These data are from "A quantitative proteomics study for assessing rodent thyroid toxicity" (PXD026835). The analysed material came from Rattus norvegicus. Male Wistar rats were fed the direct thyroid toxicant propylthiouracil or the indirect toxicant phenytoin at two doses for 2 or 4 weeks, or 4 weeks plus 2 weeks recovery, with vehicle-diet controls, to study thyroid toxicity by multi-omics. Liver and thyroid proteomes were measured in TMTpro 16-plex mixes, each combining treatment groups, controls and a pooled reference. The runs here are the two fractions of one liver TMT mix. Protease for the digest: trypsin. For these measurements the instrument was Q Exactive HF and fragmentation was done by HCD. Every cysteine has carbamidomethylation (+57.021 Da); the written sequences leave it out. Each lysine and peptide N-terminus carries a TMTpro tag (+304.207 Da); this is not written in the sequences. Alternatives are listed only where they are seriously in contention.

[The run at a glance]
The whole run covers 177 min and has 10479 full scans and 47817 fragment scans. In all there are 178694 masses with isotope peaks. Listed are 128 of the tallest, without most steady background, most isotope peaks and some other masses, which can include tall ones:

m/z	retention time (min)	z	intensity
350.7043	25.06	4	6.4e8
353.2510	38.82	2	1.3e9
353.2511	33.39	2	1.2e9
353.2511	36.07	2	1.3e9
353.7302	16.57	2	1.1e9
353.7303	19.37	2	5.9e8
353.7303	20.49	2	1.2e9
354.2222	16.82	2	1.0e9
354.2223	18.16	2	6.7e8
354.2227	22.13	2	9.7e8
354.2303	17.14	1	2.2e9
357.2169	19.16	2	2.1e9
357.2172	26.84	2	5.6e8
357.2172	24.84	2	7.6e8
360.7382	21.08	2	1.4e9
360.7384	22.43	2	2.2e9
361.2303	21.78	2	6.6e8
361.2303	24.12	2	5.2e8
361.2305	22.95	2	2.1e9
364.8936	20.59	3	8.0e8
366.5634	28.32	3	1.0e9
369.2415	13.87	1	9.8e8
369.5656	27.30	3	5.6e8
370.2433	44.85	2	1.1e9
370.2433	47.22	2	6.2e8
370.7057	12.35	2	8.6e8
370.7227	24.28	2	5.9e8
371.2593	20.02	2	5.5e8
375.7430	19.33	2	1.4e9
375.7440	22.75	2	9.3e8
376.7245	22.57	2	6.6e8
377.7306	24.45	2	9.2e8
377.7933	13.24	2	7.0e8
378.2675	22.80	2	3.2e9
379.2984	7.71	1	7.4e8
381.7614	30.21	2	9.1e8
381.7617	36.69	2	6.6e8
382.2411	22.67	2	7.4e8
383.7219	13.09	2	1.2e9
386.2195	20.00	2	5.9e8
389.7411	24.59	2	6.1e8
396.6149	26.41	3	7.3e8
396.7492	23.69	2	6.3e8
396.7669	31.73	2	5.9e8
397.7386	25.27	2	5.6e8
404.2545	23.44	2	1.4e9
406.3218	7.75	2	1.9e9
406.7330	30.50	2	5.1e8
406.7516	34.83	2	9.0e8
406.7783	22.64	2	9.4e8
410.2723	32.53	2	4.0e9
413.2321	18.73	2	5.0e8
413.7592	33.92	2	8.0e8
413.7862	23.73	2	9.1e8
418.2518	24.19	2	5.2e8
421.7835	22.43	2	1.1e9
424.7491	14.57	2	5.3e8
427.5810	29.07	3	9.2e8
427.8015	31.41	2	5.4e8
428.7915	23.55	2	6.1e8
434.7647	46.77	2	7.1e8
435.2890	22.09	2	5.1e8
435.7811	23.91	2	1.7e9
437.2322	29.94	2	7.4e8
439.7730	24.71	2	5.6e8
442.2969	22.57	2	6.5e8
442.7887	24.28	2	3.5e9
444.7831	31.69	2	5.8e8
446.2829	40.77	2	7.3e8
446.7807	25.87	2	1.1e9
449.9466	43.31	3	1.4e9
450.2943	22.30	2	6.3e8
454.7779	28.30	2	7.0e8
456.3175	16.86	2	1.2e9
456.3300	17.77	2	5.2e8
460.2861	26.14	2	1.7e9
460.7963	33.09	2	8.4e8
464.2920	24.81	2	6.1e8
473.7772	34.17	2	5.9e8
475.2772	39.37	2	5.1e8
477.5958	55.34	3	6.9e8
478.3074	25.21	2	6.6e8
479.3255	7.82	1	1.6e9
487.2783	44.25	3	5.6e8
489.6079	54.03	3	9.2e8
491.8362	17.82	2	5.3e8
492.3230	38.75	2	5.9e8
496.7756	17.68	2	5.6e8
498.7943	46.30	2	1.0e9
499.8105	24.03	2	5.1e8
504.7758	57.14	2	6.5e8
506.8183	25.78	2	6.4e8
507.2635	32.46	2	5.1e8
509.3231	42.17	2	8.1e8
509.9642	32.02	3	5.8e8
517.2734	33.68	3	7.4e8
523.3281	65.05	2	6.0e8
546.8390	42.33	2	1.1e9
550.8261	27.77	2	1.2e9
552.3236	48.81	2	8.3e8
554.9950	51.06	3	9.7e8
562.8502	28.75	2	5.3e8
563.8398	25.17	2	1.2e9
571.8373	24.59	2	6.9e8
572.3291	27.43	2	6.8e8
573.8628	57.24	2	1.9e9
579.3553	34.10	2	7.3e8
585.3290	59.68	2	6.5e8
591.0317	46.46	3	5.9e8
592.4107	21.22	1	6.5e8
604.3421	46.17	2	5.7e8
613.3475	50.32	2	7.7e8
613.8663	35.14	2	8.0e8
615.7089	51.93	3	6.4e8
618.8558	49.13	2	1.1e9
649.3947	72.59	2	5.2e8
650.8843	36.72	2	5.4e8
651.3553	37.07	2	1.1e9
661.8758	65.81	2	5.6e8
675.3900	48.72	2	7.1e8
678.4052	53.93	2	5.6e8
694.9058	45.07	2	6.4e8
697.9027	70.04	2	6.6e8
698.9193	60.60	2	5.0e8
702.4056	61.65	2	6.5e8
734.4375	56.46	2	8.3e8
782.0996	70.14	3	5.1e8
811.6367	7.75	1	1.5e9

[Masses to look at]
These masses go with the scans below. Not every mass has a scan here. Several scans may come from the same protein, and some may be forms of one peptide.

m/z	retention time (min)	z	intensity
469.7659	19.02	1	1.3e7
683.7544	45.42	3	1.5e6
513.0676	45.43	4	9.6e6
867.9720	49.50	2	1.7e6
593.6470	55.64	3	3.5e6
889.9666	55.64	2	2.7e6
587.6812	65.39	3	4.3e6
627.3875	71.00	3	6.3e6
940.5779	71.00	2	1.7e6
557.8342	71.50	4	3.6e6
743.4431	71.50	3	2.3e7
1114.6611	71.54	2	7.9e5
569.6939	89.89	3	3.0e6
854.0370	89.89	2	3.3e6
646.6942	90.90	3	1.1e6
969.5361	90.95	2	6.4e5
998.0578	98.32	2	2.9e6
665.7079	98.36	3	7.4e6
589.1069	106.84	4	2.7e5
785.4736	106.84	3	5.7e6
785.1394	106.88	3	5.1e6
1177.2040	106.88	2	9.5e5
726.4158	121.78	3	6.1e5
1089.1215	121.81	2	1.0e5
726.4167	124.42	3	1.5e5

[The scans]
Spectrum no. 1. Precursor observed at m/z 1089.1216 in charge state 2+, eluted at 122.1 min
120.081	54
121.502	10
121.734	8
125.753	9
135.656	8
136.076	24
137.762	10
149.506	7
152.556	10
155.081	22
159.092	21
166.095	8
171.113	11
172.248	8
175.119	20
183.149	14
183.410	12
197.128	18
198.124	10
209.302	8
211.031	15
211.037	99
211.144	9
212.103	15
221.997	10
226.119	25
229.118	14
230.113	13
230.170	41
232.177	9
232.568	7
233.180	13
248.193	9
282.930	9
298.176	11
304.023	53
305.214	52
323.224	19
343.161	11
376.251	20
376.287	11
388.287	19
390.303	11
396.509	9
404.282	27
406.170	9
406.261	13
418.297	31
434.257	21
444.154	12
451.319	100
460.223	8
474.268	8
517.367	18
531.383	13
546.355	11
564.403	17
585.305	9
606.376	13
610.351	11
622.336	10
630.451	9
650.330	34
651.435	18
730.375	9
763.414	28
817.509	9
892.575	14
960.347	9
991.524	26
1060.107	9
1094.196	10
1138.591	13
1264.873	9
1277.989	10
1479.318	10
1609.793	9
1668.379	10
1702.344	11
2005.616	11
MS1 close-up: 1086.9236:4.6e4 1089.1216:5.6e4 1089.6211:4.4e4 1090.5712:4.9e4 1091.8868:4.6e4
What it could be:
* ESEIIDFFLGASLK, 0.99
Protein: Small ribosomal subunit protein uS5 (Rps2, P27952)
Annotated peaks:
m/z 120.081: imm(F)
m/z 305.214: tag ion
m/z 406.261: a1+
m/z 434.257: b1+
m/z 451.319: y1+
m/z 564.403: y2+
m/z 622.336: a3+
m/z 650.330: b3+
m/z 651.435: y3+
m/z 763.414: b4+
m/z 892.575: y6+
m/z 991.524: b6+
m/z 1138.591: b7+

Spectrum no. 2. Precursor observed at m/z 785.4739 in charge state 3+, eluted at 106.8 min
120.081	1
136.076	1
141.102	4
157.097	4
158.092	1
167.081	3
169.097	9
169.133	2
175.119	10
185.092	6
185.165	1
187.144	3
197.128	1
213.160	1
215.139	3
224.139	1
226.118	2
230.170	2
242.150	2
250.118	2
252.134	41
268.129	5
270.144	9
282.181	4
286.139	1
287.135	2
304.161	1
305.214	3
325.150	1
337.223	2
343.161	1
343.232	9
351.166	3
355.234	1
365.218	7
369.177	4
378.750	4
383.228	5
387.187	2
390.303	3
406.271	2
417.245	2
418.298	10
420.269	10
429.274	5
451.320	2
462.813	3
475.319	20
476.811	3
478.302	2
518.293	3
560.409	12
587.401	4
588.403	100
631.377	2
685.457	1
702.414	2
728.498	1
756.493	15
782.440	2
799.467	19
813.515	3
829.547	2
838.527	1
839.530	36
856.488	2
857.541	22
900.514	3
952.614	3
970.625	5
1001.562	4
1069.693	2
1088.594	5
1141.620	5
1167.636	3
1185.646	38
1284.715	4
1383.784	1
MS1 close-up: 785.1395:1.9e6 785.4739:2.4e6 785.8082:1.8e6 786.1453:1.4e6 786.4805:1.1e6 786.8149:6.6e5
What it could be:
* LGLPATIVVPSTTPALTIER selected as M+1, 0.99
Protein: L-serine dehydratase/L-threonine deaminase (Sds, P09367)
Annotated peaks:
m/z 141.102: internal PA-CO
m/z 157.097: internal PS-CO
m/z 158.092: y1-NH3+
m/z 167.081: internal PS-H2O
m/z 169.097: internal PA
m/z 169.133: internal VP-CO
m/z 175.119: y1+
m/z 185.092: internal PS
m/z 185.165: internal IV-CO
m/z 187.144: internal TI-CO
m/z 197.128: internal VP
m/z 213.160: internal IV
m/z 215.139: internal TI
m/z 252.134: internal PAT-H2O
m/z 268.129: internal PST-H2O
m/z 270.144: internal PAT
m/z 282.181: internal LPA
m/z 286.139: internal PST
m/z 287.135: y2-NH3+
m/z 304.161: y2+
m/z 305.214: tag ion
m/z 383.228: internal LPAT
m/z 387.187: internal PSTT
m/z 390.303: a1+
m/z 417.245: y3+
m/z 418.298: b1+
m/z 475.319: b2+
m/z 518.293: y4+
m/z 560.409: a3+
m/z 588.403: b3+
m/z 631.377: y5+
m/z 685.457: b4+
m/z 702.414: y6+
m/z 728.498: a5+
m/z 756.493: b5+
m/z 782.440: y7-NH3+
m/z 799.467: y7+
m/z 829.547: a6+
m/z 839.530: b6-H2O+
m/z 857.541: b6+
m/z 900.514: y8+
m/z 952.614: b7-H2O+
m/z 970.625: b7+
m/z 1001.562: y9+
m/z 1069.693: b8+
m/z 1088.594: y10+
m/z 1167.636: y11-H2O+
m/z 1185.646: y11+
m/z 1284.715: y12+
m/z 1383.784: y13+

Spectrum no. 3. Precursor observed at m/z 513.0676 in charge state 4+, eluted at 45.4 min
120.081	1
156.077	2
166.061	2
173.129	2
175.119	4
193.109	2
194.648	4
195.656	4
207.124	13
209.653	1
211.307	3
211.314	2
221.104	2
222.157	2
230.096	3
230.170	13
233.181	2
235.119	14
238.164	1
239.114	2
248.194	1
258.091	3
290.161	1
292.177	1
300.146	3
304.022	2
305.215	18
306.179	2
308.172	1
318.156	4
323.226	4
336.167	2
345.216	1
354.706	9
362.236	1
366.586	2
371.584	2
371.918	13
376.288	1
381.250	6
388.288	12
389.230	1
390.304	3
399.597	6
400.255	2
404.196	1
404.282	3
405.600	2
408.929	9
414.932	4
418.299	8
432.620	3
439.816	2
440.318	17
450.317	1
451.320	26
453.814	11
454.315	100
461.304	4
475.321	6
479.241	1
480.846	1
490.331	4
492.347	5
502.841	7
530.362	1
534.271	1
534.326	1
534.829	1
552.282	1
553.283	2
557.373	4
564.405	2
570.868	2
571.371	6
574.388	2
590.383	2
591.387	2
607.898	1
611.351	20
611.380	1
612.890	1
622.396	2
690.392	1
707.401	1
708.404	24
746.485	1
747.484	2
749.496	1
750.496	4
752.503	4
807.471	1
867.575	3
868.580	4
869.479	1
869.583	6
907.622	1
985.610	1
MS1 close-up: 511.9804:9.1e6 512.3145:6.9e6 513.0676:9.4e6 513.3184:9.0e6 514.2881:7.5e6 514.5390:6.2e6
What it could be:
* IGKPHTVPCK, 0.99
Protein: Small ribosomal subunit protein uS5 (Rps2, P27952)
Annotated peaks:
m/z 207.124: internal PH-CO
m/z 221.104: internal HT-H2O
m/z 230.096: internal PC-CO
m/z 235.119: internal PH
m/z 239.114: internal HT
m/z 258.091: internal PC
m/z 305.215: tag ion
m/z 306.179: y2++
m/z 318.156: internal PHT-H2O
m/z 336.167: internal PHT
m/z 354.706: y3++
m/z 381.250: b5+++
m/z 390.304: a1+
m/z 414.932: b6+++
m/z 418.299: b1+
m/z 451.320: y1+
m/z 454.315: b3++
m/z 475.321: b2+
m/z 490.331: internal GK
m/z 502.841: b4++
m/z 530.362: internal KP
m/z 571.371: b5++
m/z 611.351: y2+
m/z 612.890: b6-H2O++
m/z 690.392: y3-H2O+
m/z 708.404: y3+
m/z 807.471: y4+
m/z 907.622: b3+

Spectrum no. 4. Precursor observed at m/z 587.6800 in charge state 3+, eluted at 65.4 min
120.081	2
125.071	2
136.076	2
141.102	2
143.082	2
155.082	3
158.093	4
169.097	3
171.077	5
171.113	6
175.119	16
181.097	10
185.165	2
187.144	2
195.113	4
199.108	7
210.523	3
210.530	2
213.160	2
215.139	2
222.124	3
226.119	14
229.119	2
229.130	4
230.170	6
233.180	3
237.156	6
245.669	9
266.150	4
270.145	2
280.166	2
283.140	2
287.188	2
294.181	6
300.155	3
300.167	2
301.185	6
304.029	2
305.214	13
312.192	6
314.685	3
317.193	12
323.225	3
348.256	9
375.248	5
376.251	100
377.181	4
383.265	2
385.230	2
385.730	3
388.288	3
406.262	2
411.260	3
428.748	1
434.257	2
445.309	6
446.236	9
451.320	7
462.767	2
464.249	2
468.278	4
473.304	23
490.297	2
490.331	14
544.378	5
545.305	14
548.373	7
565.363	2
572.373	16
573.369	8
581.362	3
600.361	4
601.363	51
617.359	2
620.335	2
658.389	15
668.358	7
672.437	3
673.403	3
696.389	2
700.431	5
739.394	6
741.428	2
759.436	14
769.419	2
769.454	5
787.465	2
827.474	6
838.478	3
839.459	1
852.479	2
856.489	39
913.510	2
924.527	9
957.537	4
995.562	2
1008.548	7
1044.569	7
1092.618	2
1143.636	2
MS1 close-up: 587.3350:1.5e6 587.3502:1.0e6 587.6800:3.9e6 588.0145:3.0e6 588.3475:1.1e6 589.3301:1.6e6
What it could be:
* PAVPPAPGPGQVTLR, 0.90
Protein: Synaptic vesicle membrane protein VAT-1 homolog (Vat1, Q3MIE4)
Annotated peaks:
m/z 158.093: y1-NH3+
m/z 175.119: y1+
m/z 305.214: tag ion
m/z 385.730: y7++
m/z 445.309: a2+
m/z 462.767: y9++
m/z 473.304: b2+
m/z 544.378: a3+
m/z 572.373: b3+
m/z 673.403: y6+
m/z 827.474: y8+
m/z 924.527: y9+
m/z 995.562: y10+
m/z 1092.618: y11+

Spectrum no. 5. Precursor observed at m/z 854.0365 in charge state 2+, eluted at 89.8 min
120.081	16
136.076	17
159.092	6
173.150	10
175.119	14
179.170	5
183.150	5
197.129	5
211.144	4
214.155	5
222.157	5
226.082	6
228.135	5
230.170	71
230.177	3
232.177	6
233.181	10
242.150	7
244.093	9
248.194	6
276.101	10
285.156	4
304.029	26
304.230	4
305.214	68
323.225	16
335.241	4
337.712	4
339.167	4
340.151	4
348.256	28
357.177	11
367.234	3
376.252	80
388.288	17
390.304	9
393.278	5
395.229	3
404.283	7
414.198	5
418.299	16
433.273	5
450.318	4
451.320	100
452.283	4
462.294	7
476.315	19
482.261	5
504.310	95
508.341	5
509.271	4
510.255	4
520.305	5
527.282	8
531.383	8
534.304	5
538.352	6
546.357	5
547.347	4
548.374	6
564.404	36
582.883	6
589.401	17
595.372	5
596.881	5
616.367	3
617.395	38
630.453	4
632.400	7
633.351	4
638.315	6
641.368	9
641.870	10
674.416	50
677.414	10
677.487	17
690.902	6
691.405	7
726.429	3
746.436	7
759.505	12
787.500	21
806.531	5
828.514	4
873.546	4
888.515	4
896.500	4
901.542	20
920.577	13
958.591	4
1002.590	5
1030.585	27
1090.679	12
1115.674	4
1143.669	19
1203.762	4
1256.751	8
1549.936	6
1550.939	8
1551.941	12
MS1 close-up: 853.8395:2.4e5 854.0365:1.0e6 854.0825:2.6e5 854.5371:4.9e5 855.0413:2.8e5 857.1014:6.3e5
What it could be:
* AQLGLNELLK, 0.99
Protein: L-serine dehydratase/L-threonine deaminase (Sds, P09367)
Annotated peaks:
m/z 214.155: internal QL-CO
m/z 226.082: internal NE-H2O
m/z 228.135: internal LN
m/z 242.150: internal QL
m/z 244.093: internal NE
m/z 285.156: internal GLN
m/z 305.214: tag ion
m/z 339.167: internal LNE-H2O
m/z 348.256: a1+
m/z 357.177: internal LNE
m/z 376.252: b1+
m/z 414.198: internal GLNE
m/z 451.320: y1+
m/z 476.315: a2+
m/z 504.310: b2+
m/z 564.404: y2+
m/z 589.401: a3+
m/z 617.395: b3+
m/z 674.416: b4+
m/z 677.487: y3+
m/z 759.505: a5+
m/z 787.500: b5+
m/z 806.531: y4+
m/z 873.546: a6+
m/z 901.542: b6+
m/z 920.577: y5+
m/z 1002.590: a7+
m/z 1030.585: b7+
m/z 1090.679: y7+
m/z 1115.674: a8+
m/z 1143.669: b8+
m/z 1203.762: y8+
m/z 1256.751: b9+

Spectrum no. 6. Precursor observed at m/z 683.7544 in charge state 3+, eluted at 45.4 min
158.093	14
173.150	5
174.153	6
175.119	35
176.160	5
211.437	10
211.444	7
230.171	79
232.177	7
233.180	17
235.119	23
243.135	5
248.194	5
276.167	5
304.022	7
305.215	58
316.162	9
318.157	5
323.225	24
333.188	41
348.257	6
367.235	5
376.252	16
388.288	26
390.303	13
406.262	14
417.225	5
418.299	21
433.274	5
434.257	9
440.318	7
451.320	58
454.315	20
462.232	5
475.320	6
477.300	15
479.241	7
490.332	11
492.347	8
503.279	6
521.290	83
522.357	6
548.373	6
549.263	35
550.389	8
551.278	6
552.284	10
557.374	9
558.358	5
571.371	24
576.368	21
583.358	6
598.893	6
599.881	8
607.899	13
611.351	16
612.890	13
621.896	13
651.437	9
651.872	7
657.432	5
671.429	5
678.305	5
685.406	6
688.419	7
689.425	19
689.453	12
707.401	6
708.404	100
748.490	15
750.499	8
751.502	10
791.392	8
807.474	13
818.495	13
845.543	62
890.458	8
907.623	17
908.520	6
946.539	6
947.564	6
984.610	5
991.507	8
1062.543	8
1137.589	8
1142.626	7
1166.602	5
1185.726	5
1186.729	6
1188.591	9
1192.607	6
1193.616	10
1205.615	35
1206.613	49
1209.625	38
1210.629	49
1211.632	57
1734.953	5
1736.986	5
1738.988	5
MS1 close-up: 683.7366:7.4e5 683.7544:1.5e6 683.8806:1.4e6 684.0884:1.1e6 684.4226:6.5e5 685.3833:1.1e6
Same neutral mass as scan 3, in a different charge state and at about the same time. Recurring here: scan 3's b2+, b3+, b3++, b5++, y1+, y2+, y3+ and y4+.
What it could be:
* IGKPHTVPCK, 0.99
Protein: Small ribosomal subunit protein uS5 (Rps2, P27952)
Annotated peaks:
m/z 305.215: tag ion
m/z 390.303: a1+
m/z 418.299: b1+
m/z 451.320: y1+
m/z 454.315: b3++
m/z 475.320: b2+
m/z 571.371: b5++
m/z 611.351: y2+
m/z 612.890: b6-H2O++
m/z 621.896: b6++
m/z 671.429: b7++
m/z 708.404: y3+
m/z 807.474: y4+
m/z 907.623: b3+
m/z 908.520: y5+
m/z 1142.626: y7+

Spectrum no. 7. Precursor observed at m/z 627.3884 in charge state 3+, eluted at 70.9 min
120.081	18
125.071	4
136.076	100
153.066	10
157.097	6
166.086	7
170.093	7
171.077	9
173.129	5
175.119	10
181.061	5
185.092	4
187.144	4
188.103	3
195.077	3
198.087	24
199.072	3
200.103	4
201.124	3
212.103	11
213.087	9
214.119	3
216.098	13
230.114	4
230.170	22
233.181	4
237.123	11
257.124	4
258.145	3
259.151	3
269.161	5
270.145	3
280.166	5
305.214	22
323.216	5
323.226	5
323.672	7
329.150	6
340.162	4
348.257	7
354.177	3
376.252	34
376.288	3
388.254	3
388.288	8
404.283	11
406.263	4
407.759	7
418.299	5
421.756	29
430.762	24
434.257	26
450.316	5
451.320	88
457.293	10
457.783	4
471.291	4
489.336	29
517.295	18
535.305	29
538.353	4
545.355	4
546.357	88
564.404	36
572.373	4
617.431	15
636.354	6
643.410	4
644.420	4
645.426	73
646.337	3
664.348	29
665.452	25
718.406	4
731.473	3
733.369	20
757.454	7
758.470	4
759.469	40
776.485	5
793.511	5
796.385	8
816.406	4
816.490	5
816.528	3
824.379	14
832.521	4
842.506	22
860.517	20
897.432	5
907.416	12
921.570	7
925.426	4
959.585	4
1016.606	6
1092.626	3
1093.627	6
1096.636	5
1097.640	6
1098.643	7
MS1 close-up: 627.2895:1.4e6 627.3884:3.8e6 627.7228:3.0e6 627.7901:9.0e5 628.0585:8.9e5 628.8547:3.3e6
What it could be:
* ALGVNTVGAQTLK, 0.99
Protein: L-serine dehydratase/L-threonine deaminase (Sds, P09367)
Annotated peaks:
m/z 257.124: internal GAQ
m/z 258.145: internal TVG
m/z 305.214: tag ion
m/z 348.257: a1+
m/z 376.252: b1+
m/z 388.254: y4-H2O++
m/z 451.320: y1+
m/z 489.336: b2+
m/z 546.357: b3+
m/z 564.404: y2+
m/z 617.431: a4+
m/z 645.426: b4+
m/z 665.452: y3+
m/z 731.473: a5+
m/z 759.469: b5+
m/z 776.485: y4-NH3+
m/z 793.511: y4+
m/z 832.521: a6+
m/z 842.506: b6-H2O+
m/z 860.517: b6+
m/z 921.570: y6+
m/z 959.585: b7+
m/z 1016.606: b8+

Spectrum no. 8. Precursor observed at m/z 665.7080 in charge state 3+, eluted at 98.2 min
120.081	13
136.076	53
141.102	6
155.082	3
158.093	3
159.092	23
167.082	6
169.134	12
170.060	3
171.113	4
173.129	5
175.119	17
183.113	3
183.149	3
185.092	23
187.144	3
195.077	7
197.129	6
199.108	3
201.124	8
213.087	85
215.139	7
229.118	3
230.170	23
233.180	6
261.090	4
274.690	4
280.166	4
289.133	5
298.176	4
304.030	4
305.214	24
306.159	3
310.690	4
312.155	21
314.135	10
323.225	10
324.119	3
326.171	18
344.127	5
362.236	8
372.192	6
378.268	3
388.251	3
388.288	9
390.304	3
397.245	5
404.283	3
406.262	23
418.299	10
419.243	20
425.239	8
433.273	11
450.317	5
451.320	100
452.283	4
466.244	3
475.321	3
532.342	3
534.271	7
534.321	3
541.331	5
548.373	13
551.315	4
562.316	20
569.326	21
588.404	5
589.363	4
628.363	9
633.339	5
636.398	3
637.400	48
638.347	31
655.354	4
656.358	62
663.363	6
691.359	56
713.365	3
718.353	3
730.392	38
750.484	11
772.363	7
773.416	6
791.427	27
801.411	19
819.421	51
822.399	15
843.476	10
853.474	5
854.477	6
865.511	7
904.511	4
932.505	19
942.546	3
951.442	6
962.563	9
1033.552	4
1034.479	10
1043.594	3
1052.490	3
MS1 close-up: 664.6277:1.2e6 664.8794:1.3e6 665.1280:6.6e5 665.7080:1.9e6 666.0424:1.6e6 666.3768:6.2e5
What it could be:
* TYSYLTPDLWK, 0.99
Protein: Small ribosomal subunit protein uS5 (Rps2, P27952)
Annotated peaks:
m/z 136.076: imm(Y)
m/z 159.092: imm(W)
m/z 171.113: internal TP-CO
m/z 185.092: internal PD-CO
m/z 187.144: internal LT-CO
m/z 197.129: internal LT-H2O
m/z 199.108: internal TP
m/z 201.124: internal DL-CO
m/z 213.087: internal PD
m/z 215.139: internal LT
m/z 229.118: internal DL
m/z 305.214: tag ion
m/z 310.690: y2-NH3++
m/z 314.135: internal TPD
m/z 326.171: internal PDL
m/z 378.268: a1+
m/z 406.262: b1+
m/z 451.320: y1+
m/z 541.331: a2+
m/z 551.315: b2-H2O+
m/z 569.326: b2+
m/z 628.363: a3+
m/z 637.400: y2+
m/z 638.347: b3-H2O+
m/z 656.358: b3+
m/z 750.484: y3+
m/z 791.427: a4+
m/z 801.411: b4-H2O+
m/z 819.421: b4+
m/z 865.511: y4+
m/z 904.511: a5+
m/z 932.505: b5+
m/z 962.563: y5+
m/z 1033.552: b6+

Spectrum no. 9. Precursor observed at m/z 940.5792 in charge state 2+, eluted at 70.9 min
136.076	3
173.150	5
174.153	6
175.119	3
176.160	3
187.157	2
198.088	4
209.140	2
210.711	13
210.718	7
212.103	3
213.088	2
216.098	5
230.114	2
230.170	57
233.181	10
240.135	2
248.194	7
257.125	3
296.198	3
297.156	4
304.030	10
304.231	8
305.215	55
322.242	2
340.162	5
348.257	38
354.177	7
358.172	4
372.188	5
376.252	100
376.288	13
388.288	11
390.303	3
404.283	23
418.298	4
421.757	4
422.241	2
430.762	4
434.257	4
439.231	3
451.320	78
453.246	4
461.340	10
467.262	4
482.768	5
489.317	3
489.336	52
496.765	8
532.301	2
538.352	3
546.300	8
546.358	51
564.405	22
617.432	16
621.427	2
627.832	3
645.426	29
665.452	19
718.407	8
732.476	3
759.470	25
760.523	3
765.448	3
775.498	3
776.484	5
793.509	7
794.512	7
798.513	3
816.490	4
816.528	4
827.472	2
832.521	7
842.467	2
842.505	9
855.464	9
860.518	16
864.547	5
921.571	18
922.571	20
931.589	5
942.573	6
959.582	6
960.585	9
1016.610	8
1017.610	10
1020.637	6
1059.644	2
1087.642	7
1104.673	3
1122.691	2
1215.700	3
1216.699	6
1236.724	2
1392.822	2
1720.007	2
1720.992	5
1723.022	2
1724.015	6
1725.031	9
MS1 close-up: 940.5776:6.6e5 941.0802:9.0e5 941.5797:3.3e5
Same neutral mass as scan 7, at another charge and at about the same time. The peaks in common include scan 7's b6+, b7+, b8+, y1+, y2+, y3+, y4+ and y6+.
What it could be:
* ALGVNTVGAQTLK, 0.99
Protein: L-serine dehydratase/L-threonine deaminase (Sds, P09367)
Annotated peaks:
m/z 198.088: internal NT-H2O
m/z 212.103: internal QT-H2O
m/z 216.098: internal NT
m/z 230.114: internal QT
m/z 257.125: internal GAQ
m/z 305.215: tag ion
m/z 348.257: a1+
m/z 358.172: internal GAQT
m/z 372.188: internal GVNT
m/z 376.252: b1+
m/z 451.320: y1+
m/z 461.340: a2+
m/z 489.336: b2+
m/z 546.358: b3+
m/z 564.405: y2+
m/z 617.432: a4+
m/z 645.426: b4+
m/z 665.452: y3+
m/z 759.470: b5+
m/z 775.498: y4-H2O+
m/z 776.484: y4-NH3+
m/z 793.509: y4+
m/z 794.512: y4+ isotope
m/z 832.521: a6+
m/z 842.505: b6-H2O+
m/z 860.518: b6+
m/z 864.547: y5+
m/z 921.571: y6+
m/z 922.571: y6+ isotope
m/z 931.589: a7+
m/z 959.582: b7+
m/z 1016.610: b8+
m/z 1017.610: b8+ isotope
m/z 1020.637: y7+
m/z 1059.644: a9+
m/z 1087.642: b9+
m/z 1215.700: b10+

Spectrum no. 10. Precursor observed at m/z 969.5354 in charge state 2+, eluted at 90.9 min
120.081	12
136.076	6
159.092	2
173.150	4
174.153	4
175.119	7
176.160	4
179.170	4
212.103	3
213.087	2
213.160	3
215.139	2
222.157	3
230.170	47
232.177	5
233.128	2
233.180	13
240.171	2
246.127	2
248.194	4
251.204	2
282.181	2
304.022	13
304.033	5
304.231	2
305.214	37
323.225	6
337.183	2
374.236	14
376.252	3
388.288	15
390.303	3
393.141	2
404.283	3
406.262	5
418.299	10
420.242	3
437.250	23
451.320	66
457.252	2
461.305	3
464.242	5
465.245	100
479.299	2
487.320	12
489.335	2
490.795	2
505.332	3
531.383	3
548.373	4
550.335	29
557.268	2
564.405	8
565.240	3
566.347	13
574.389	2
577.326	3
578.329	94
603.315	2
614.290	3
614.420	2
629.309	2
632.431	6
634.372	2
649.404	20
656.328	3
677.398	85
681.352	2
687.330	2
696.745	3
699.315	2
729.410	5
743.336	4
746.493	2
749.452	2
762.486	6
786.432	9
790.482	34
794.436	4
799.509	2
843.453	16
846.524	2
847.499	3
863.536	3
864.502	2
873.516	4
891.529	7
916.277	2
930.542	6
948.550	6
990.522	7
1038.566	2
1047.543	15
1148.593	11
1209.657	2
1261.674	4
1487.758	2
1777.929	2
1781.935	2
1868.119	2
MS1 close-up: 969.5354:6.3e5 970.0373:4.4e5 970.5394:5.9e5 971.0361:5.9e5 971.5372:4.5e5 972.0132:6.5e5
What it could be:
* CLVLTGFGGYDK, 0.99
Protein: Synaptic vesicle membrane protein VAT-1 homolog (Vat1, Q3MIE4)
Annotated peaks:
m/z 120.081: imm(F)
m/z 136.076: imm(Y)
m/z 213.160: internal LV
m/z 215.139: internal LT
m/z 305.214: tag ion
m/z 393.141: internal GGYD
m/z 437.250: a1+
m/z 451.320: y1+
m/z 465.245: b1+
m/z 550.335: a2+
m/z 566.347: y2+
m/z 578.329: b2+
m/z 649.404: a3+
m/z 677.398: b3+
m/z 729.410: y3+
m/z 762.486: a4+
m/z 786.432: y4+
m/z 790.482: b4+
m/z 843.453: y5+
m/z 863.536: a5+
m/z 873.516: b5-H2O+
m/z 891.529: b5+
m/z 930.542: b6-H2O+
m/z 948.550: b6+
m/z 990.522: y6+
m/z 1047.543: y7+
m/z 1148.593: y8+
m/z 1209.657: b9+
m/z 1261.674: y9+
m/z 1487.758: b11+

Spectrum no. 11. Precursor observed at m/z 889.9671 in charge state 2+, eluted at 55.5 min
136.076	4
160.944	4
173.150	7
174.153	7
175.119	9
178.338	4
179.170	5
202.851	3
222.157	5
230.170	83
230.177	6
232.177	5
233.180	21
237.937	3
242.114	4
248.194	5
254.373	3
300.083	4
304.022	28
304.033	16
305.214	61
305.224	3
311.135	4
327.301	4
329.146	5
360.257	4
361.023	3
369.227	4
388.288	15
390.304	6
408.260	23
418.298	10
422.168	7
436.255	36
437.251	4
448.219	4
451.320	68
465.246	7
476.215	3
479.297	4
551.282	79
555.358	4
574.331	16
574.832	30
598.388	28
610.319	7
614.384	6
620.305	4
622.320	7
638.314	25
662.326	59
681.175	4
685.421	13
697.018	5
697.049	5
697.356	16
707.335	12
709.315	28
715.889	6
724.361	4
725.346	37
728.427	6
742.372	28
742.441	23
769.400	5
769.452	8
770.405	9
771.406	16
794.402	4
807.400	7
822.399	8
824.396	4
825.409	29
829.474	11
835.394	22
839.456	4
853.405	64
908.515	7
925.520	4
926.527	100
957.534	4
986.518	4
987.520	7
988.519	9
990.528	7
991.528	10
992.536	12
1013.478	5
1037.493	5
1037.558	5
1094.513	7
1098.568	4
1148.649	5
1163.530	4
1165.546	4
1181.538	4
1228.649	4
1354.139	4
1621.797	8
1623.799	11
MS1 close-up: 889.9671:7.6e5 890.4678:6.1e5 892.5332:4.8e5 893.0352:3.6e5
What it could be:
* MDSSQPSGSFK, 0.99
Protein: L-serine dehydratase/L-threonine deaminase (Sds, P09367)
Annotated peaks:
m/z 242.114: internal PSG
m/z 305.214: tag ion
m/z 329.146: internal PSGS
m/z 408.260: a1+
m/z 436.255: b1+
m/z 451.320: y1+
m/z 476.215: internal PSGSF
m/z 551.282: b2+
m/z 598.388: y2+
m/z 610.319: a3+
m/z 620.305: b3-H2O+
m/z 638.314: b3+
m/z 685.421: y3+
m/z 697.356: a4+
m/z 707.335: b4-H2O+
m/z 725.346: b4+
m/z 742.441: y4+
m/z 825.409: a5+
m/z 829.474: y5+
m/z 835.394: b5-H2O+
m/z 853.405: b5+
m/z 908.515: y6-H2O+
m/z 926.527: y6+
m/z 1037.493: b7+
m/z 1037.558: y7-NH3+
m/z 1094.513: b8+
m/z 1163.530: b9-H2O+
m/z 1181.538: b9+
m/z 1228.649: y9+

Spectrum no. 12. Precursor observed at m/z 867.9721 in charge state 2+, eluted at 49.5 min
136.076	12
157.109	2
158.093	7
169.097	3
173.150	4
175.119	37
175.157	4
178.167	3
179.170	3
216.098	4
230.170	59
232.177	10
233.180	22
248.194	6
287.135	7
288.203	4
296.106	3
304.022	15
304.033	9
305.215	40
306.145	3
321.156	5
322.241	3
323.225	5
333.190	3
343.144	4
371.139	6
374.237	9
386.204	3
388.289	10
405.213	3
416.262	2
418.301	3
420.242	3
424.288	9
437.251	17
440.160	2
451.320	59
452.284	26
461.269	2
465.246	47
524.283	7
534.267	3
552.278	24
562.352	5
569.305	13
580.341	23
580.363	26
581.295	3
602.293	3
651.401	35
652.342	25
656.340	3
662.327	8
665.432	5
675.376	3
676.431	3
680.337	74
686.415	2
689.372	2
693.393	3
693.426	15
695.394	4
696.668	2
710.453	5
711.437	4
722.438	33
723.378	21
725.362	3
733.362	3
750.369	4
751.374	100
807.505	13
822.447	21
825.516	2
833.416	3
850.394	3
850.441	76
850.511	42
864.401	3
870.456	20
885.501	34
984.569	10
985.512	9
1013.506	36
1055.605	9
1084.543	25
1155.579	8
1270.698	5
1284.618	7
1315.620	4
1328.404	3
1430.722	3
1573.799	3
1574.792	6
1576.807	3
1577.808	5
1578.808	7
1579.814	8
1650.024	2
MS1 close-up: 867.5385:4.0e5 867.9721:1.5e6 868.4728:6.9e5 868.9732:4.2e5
What it could be:
* CSQAVYAAEK, 0.99
Protein: Cysteine and glycine-rich protein 1 (Csrp1, P47875)
Annotated peaks:
m/z 136.076: imm(Y)
m/z 216.098: internal SQ
m/z 287.135: internal SQA
m/z 305.215: tag ion
m/z 306.145: internal YAA
m/z 386.204: internal SQAV
m/z 405.213: internal AVYA
m/z 437.251: a1+
m/z 451.320: y1+
m/z 465.246: b1+
m/z 524.283: a2+
m/z 534.267: b2-H2O+
m/z 552.278: b2+
m/z 562.352: y2-H2O+
m/z 580.363: y2+
m/z 651.401: y3+
m/z 652.342: a3+
m/z 662.327: b3-H2O+
m/z 680.337: b3+
m/z 722.438: y4+
m/z 723.378: a4+
m/z 733.362: b4-H2O+
m/z 751.374: b4+
m/z 822.447: a5+
m/z 833.416: b5-NH3+
m/z 850.441: b5+
m/z 885.501: y5+
m/z 984.569: y6+
m/z 985.512: a6+
m/z 1013.506: b6+
m/z 1055.605: y7+
m/z 1084.543: b7+
m/z 1155.579: b8+
m/z 1270.698: y9+
m/z 1284.618: b9+

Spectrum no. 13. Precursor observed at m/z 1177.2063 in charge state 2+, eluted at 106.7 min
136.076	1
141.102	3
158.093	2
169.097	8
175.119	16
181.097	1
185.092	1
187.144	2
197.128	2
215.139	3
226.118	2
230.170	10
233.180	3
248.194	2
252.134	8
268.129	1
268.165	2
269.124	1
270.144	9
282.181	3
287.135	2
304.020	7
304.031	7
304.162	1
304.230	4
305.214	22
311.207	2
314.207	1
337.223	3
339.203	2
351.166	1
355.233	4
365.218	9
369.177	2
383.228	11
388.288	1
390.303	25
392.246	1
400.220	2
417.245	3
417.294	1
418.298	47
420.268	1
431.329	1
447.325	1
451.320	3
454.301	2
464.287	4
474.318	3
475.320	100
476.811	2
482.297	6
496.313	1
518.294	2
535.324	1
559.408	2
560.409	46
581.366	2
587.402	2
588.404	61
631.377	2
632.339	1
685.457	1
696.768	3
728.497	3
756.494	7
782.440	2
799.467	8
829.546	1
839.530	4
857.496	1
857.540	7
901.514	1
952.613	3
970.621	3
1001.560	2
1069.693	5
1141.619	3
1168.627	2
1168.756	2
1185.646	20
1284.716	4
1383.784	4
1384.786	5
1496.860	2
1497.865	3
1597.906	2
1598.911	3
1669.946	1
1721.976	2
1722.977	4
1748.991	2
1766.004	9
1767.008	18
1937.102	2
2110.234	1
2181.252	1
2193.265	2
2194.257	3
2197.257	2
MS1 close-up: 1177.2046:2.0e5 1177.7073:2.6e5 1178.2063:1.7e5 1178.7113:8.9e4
What it could be:
* LGLPATIVVPSTTPALTIER, 0.99
Protein: L-serine dehydratase/L-threonine deaminase (Sds, P09367)
Annotated peaks:
m/z 141.102: internal PA-CO
m/z 158.093: y1-NH3+
m/z 169.097: internal PA
m/z 175.119: y1+
m/z 185.092: internal PS
m/z 187.144: internal TI-CO
m/z 197.128: internal VP
m/z 215.139: internal TI
m/z 252.134: internal PAT-H2O
m/z 268.165: internal GLP
m/z 270.144: internal PAT
m/z 282.181: internal LPA
m/z 287.135: y2-NH3+
m/z 304.162: y2+
m/z 305.214: tag ion
m/z 314.207: internal TIV
m/z 339.203: internal GLPA
m/z 383.228: internal LPAT
m/z 390.303: a1+
m/z 400.220: y3-NH3+
m/z 417.245: y3+
m/z 418.298: b1+
m/z 447.325: a2+
m/z 475.320: b2+
m/z 482.297: internal PATIV
m/z 496.313: internal PALTI
m/z 518.294: y4+
m/z 560.409: a3+
m/z 581.366: internal PATIVV
m/z 588.404: b3+
m/z 631.377: y5+
m/z 685.457: b4+
m/z 728.497: a5+
m/z 756.494: b5+
m/z 782.440: y7-NH3+
m/z 799.467: y7+
m/z 829.546: a6+
m/z 839.530: b6-H2O+
m/z 857.540: b6+
m/z 952.613: b7-H2O+
m/z 970.621: b7+
m/z 1001.560: y9+
m/z 1069.693: b8+
m/z 1168.627: y11-NH3+
m/z 1168.756: b9+
m/z 1185.646: y11+
m/z 1284.716: y12+
m/z 1383.784: y13+
m/z 1384.786: y13+ isotope
m/z 1496.860: y14+
m/z 1497.865: y14+ isotope
m/z 1597.906: y15+
m/z 1598.911: y15+ isotope
m/z 1748.991: y17-NH3+
m/z 1766.004: y17+
m/z 1767.008: y17+ isotope

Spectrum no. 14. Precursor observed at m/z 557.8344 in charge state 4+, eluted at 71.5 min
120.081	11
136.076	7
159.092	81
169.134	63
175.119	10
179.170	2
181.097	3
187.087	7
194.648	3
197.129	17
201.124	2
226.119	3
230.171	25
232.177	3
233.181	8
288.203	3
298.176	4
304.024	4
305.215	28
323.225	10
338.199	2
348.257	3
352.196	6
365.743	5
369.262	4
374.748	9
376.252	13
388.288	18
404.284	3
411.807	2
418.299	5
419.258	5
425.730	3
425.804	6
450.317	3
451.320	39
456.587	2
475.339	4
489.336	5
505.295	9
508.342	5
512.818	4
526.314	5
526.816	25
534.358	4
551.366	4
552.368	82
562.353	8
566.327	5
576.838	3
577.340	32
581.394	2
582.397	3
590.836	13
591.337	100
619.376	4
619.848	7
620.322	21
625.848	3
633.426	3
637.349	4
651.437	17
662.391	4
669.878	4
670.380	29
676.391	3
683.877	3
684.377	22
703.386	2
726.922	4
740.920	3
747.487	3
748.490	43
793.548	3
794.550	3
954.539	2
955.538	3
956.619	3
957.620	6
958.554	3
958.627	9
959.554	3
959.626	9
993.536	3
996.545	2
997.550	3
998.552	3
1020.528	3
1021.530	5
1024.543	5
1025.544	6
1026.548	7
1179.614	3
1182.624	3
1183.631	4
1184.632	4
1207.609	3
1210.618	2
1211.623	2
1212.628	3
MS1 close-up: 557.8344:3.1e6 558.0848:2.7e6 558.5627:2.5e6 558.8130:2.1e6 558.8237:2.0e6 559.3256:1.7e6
What it could be:
* AEDKEWIPVTK, 0.99
Protein: Small ribosomal subunit protein uS5 (Rps2, P27952)
Annotated peaks:
m/z 159.092: imm(W)
m/z 169.134: internal PV-CO
m/z 197.129: internal PV
m/z 201.124: internal VT
m/z 298.176: internal PVT
m/z 305.215: tag ion
m/z 348.257: a1+
m/z 365.743: y4-H2O++
m/z 374.748: y4++
m/z 376.252: b1+
m/z 451.320: y1+
m/z 505.295: b2+
m/z 526.816: b4++
m/z 534.358: y2-H2O+
m/z 552.368: y2+
m/z 562.353: internal KE
m/z 591.337: b5++
m/z 620.322: b3+
m/z 633.426: y3-H2O+
m/z 651.437: y3+
m/z 684.377: b6++
m/z 740.920: b7++
m/z 748.490: y4+

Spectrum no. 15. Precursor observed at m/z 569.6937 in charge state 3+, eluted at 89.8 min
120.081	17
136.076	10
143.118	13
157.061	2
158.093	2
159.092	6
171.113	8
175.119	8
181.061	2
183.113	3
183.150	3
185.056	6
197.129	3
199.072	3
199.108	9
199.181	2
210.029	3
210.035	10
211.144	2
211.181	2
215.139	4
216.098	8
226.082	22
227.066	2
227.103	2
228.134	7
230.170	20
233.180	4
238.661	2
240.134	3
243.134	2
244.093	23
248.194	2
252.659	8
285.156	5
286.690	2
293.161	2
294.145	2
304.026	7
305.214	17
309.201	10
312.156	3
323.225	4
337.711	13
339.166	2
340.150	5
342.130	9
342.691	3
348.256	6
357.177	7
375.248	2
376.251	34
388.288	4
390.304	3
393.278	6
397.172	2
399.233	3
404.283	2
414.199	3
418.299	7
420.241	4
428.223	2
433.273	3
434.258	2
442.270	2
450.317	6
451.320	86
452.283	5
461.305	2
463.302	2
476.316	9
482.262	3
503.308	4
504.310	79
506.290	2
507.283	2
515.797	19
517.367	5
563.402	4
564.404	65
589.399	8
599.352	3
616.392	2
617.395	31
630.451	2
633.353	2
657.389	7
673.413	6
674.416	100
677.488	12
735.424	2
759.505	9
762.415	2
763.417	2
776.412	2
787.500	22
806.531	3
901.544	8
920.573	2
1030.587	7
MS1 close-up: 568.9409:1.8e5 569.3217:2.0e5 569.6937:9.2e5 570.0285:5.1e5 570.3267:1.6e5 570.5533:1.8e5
The same neutral mass as scan 5, in a different charge state and at about the same time. Recurring here: that scan's b5+, b6+, b7+, y1+, y2+, y3+, y4+ and y5+.
What it could be:
* AQLGLNELLK, 0.99
Protein: L-serine dehydratase/L-threonine deaminase (Sds, P09367)
Annotated peaks:
m/z 143.118: internal LG-CO
m/z 171.113: internal LG
m/z 215.139: internal EL-CO
m/z 216.098: internal NE-CO
m/z 226.082: internal NE-H2O
m/z 228.134: internal LN
m/z 243.134: internal EL
m/z 244.093: internal NE
m/z 285.156: internal GLN
m/z 305.214: tag ion
m/z 339.166: internal LNE-H2O
m/z 348.256: a1+
m/z 357.177: internal LNE
m/z 376.251: b1+
m/z 414.199: internal GLNE
m/z 451.320: y1+
m/z 476.316: a2+
m/z 504.310: b2+
m/z 564.404: y2+
m/z 589.399: a3+
m/z 617.395: b3+
m/z 657.389: b4-NH3+
m/z 674.416: b4+
m/z 677.488: y3+
m/z 759.505: a5+
m/z 787.500: b5+
m/z 806.531: y4+
m/z 901.544: b6+
m/z 920.573: y5+
m/z 1030.587: b7+

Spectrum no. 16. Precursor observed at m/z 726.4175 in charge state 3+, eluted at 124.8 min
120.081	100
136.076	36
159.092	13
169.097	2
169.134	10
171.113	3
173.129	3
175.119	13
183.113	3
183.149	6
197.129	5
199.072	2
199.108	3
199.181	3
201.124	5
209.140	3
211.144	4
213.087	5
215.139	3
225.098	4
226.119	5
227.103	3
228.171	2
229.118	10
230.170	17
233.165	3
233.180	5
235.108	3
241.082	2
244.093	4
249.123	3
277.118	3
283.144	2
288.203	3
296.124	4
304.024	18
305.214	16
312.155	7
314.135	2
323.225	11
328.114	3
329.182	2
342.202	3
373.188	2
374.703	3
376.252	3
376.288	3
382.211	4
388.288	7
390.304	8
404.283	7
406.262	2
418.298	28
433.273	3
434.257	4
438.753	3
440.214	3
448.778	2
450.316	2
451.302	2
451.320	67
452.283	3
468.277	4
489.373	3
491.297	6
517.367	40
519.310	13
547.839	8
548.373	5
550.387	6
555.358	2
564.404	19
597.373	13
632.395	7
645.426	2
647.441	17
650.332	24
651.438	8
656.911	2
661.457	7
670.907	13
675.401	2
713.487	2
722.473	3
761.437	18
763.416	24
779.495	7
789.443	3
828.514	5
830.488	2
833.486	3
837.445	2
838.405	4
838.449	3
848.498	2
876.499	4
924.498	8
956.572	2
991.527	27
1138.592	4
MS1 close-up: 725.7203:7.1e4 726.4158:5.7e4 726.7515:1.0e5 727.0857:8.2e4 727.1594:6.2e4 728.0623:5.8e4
The same neutral mass as scan 1, in a different charge state, but 3 min later. Shared peaks include scan 1's b1+, b3+, b4+, b6+, b7+, y1+, y2+ and y3+.
What it could be:
* ESEIIDFFLGASLK, 0.99
Protein: Small ribosomal subunit protein uS5 (Rps2, P27952)
Annotated peaks:
m/z 120.081: imm(F)
m/z 305.214: tag ion
m/z 329.182: internal LGAS
m/z 342.202: internal IID
m/z 406.262: a1+
m/z 434.257: b1+
m/z 451.320: y1+
m/z 564.404: y2+
m/z 650.332: b3+
m/z 651.438: y3+
m/z 722.473: y4+
m/z 763.416: b4+
m/z 779.495: y5+
m/z 876.499: b5+
m/z 991.527: b6+
m/z 1138.592: b7+

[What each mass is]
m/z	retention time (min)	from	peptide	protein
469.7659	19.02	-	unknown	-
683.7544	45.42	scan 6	IGKPHTVPCK	Rps2
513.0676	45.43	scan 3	IGKPHTVPCK	Rps2
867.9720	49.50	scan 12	CSQAVYAAEK	Csrp1
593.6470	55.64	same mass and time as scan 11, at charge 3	MDSSQPSGSFK	Sds
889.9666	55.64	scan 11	MDSSQPSGSFK	Sds
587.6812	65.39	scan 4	PAVPPAPGPGQVTLR	Vat1
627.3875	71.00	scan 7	ALGVNTVGAQTLK	Sds
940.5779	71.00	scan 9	ALGVNTVGAQTLK	Sds
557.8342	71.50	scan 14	AEDKEWIPVTK	Rps2
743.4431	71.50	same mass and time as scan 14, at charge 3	AEDKEWIPVTK	Rps2
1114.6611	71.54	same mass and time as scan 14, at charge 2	AEDKEWIPVTK	Rps2
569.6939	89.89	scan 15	AQLGLNELLK	Sds
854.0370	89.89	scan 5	AQLGLNELLK	Sds
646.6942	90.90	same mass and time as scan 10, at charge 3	CLVLTGFGGYDK	Vat1
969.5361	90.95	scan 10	CLVLTGFGGYDK	Vat1
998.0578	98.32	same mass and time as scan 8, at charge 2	TYSYLTPDLWK	Rps2
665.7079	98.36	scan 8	TYSYLTPDLWK	Rps2
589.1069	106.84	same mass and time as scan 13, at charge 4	LGLPATIVVPSTTPALTIER	Sds
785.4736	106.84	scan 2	LGLPATIVVPSTTPALTIER selected as M+1	Sds
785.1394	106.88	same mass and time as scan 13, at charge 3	LGLPATIVVPSTTPALTIER	Sds
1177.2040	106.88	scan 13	LGLPATIVVPSTTPALTIER	Sds
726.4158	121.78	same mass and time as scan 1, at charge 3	ESEIIDFFLGASLK	Rps2
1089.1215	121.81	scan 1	ESEIIDFFLGASLK	Rps2
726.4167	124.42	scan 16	ESEIIDFFLGASLK	Rps2

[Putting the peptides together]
- Scans 1, 3, 6, 8, 14 and 16: 4 peptides of Small ribosomal subunit protein uS5 (Rps2, P27952). These scans cover residues 55-65, 90-103, 174-183 and 247-257 of its 293 residues.
- Scans 2, 5, 7, 9, 11, 13 and 15: 4 peptides of L-serine dehydratase/L-threonine deaminase (Sds, P09367). These scans cover residues 31-41, 115-134, 258-270 and 354-363 of its 363 residues.
- Scans 4 and 10: 2 peptides of Synaptic vesicle membrane protein VAT-1 homolog (Vat1, Q3MIE4). These scans cover residues 61-72 and 79-93 of its 404 residues.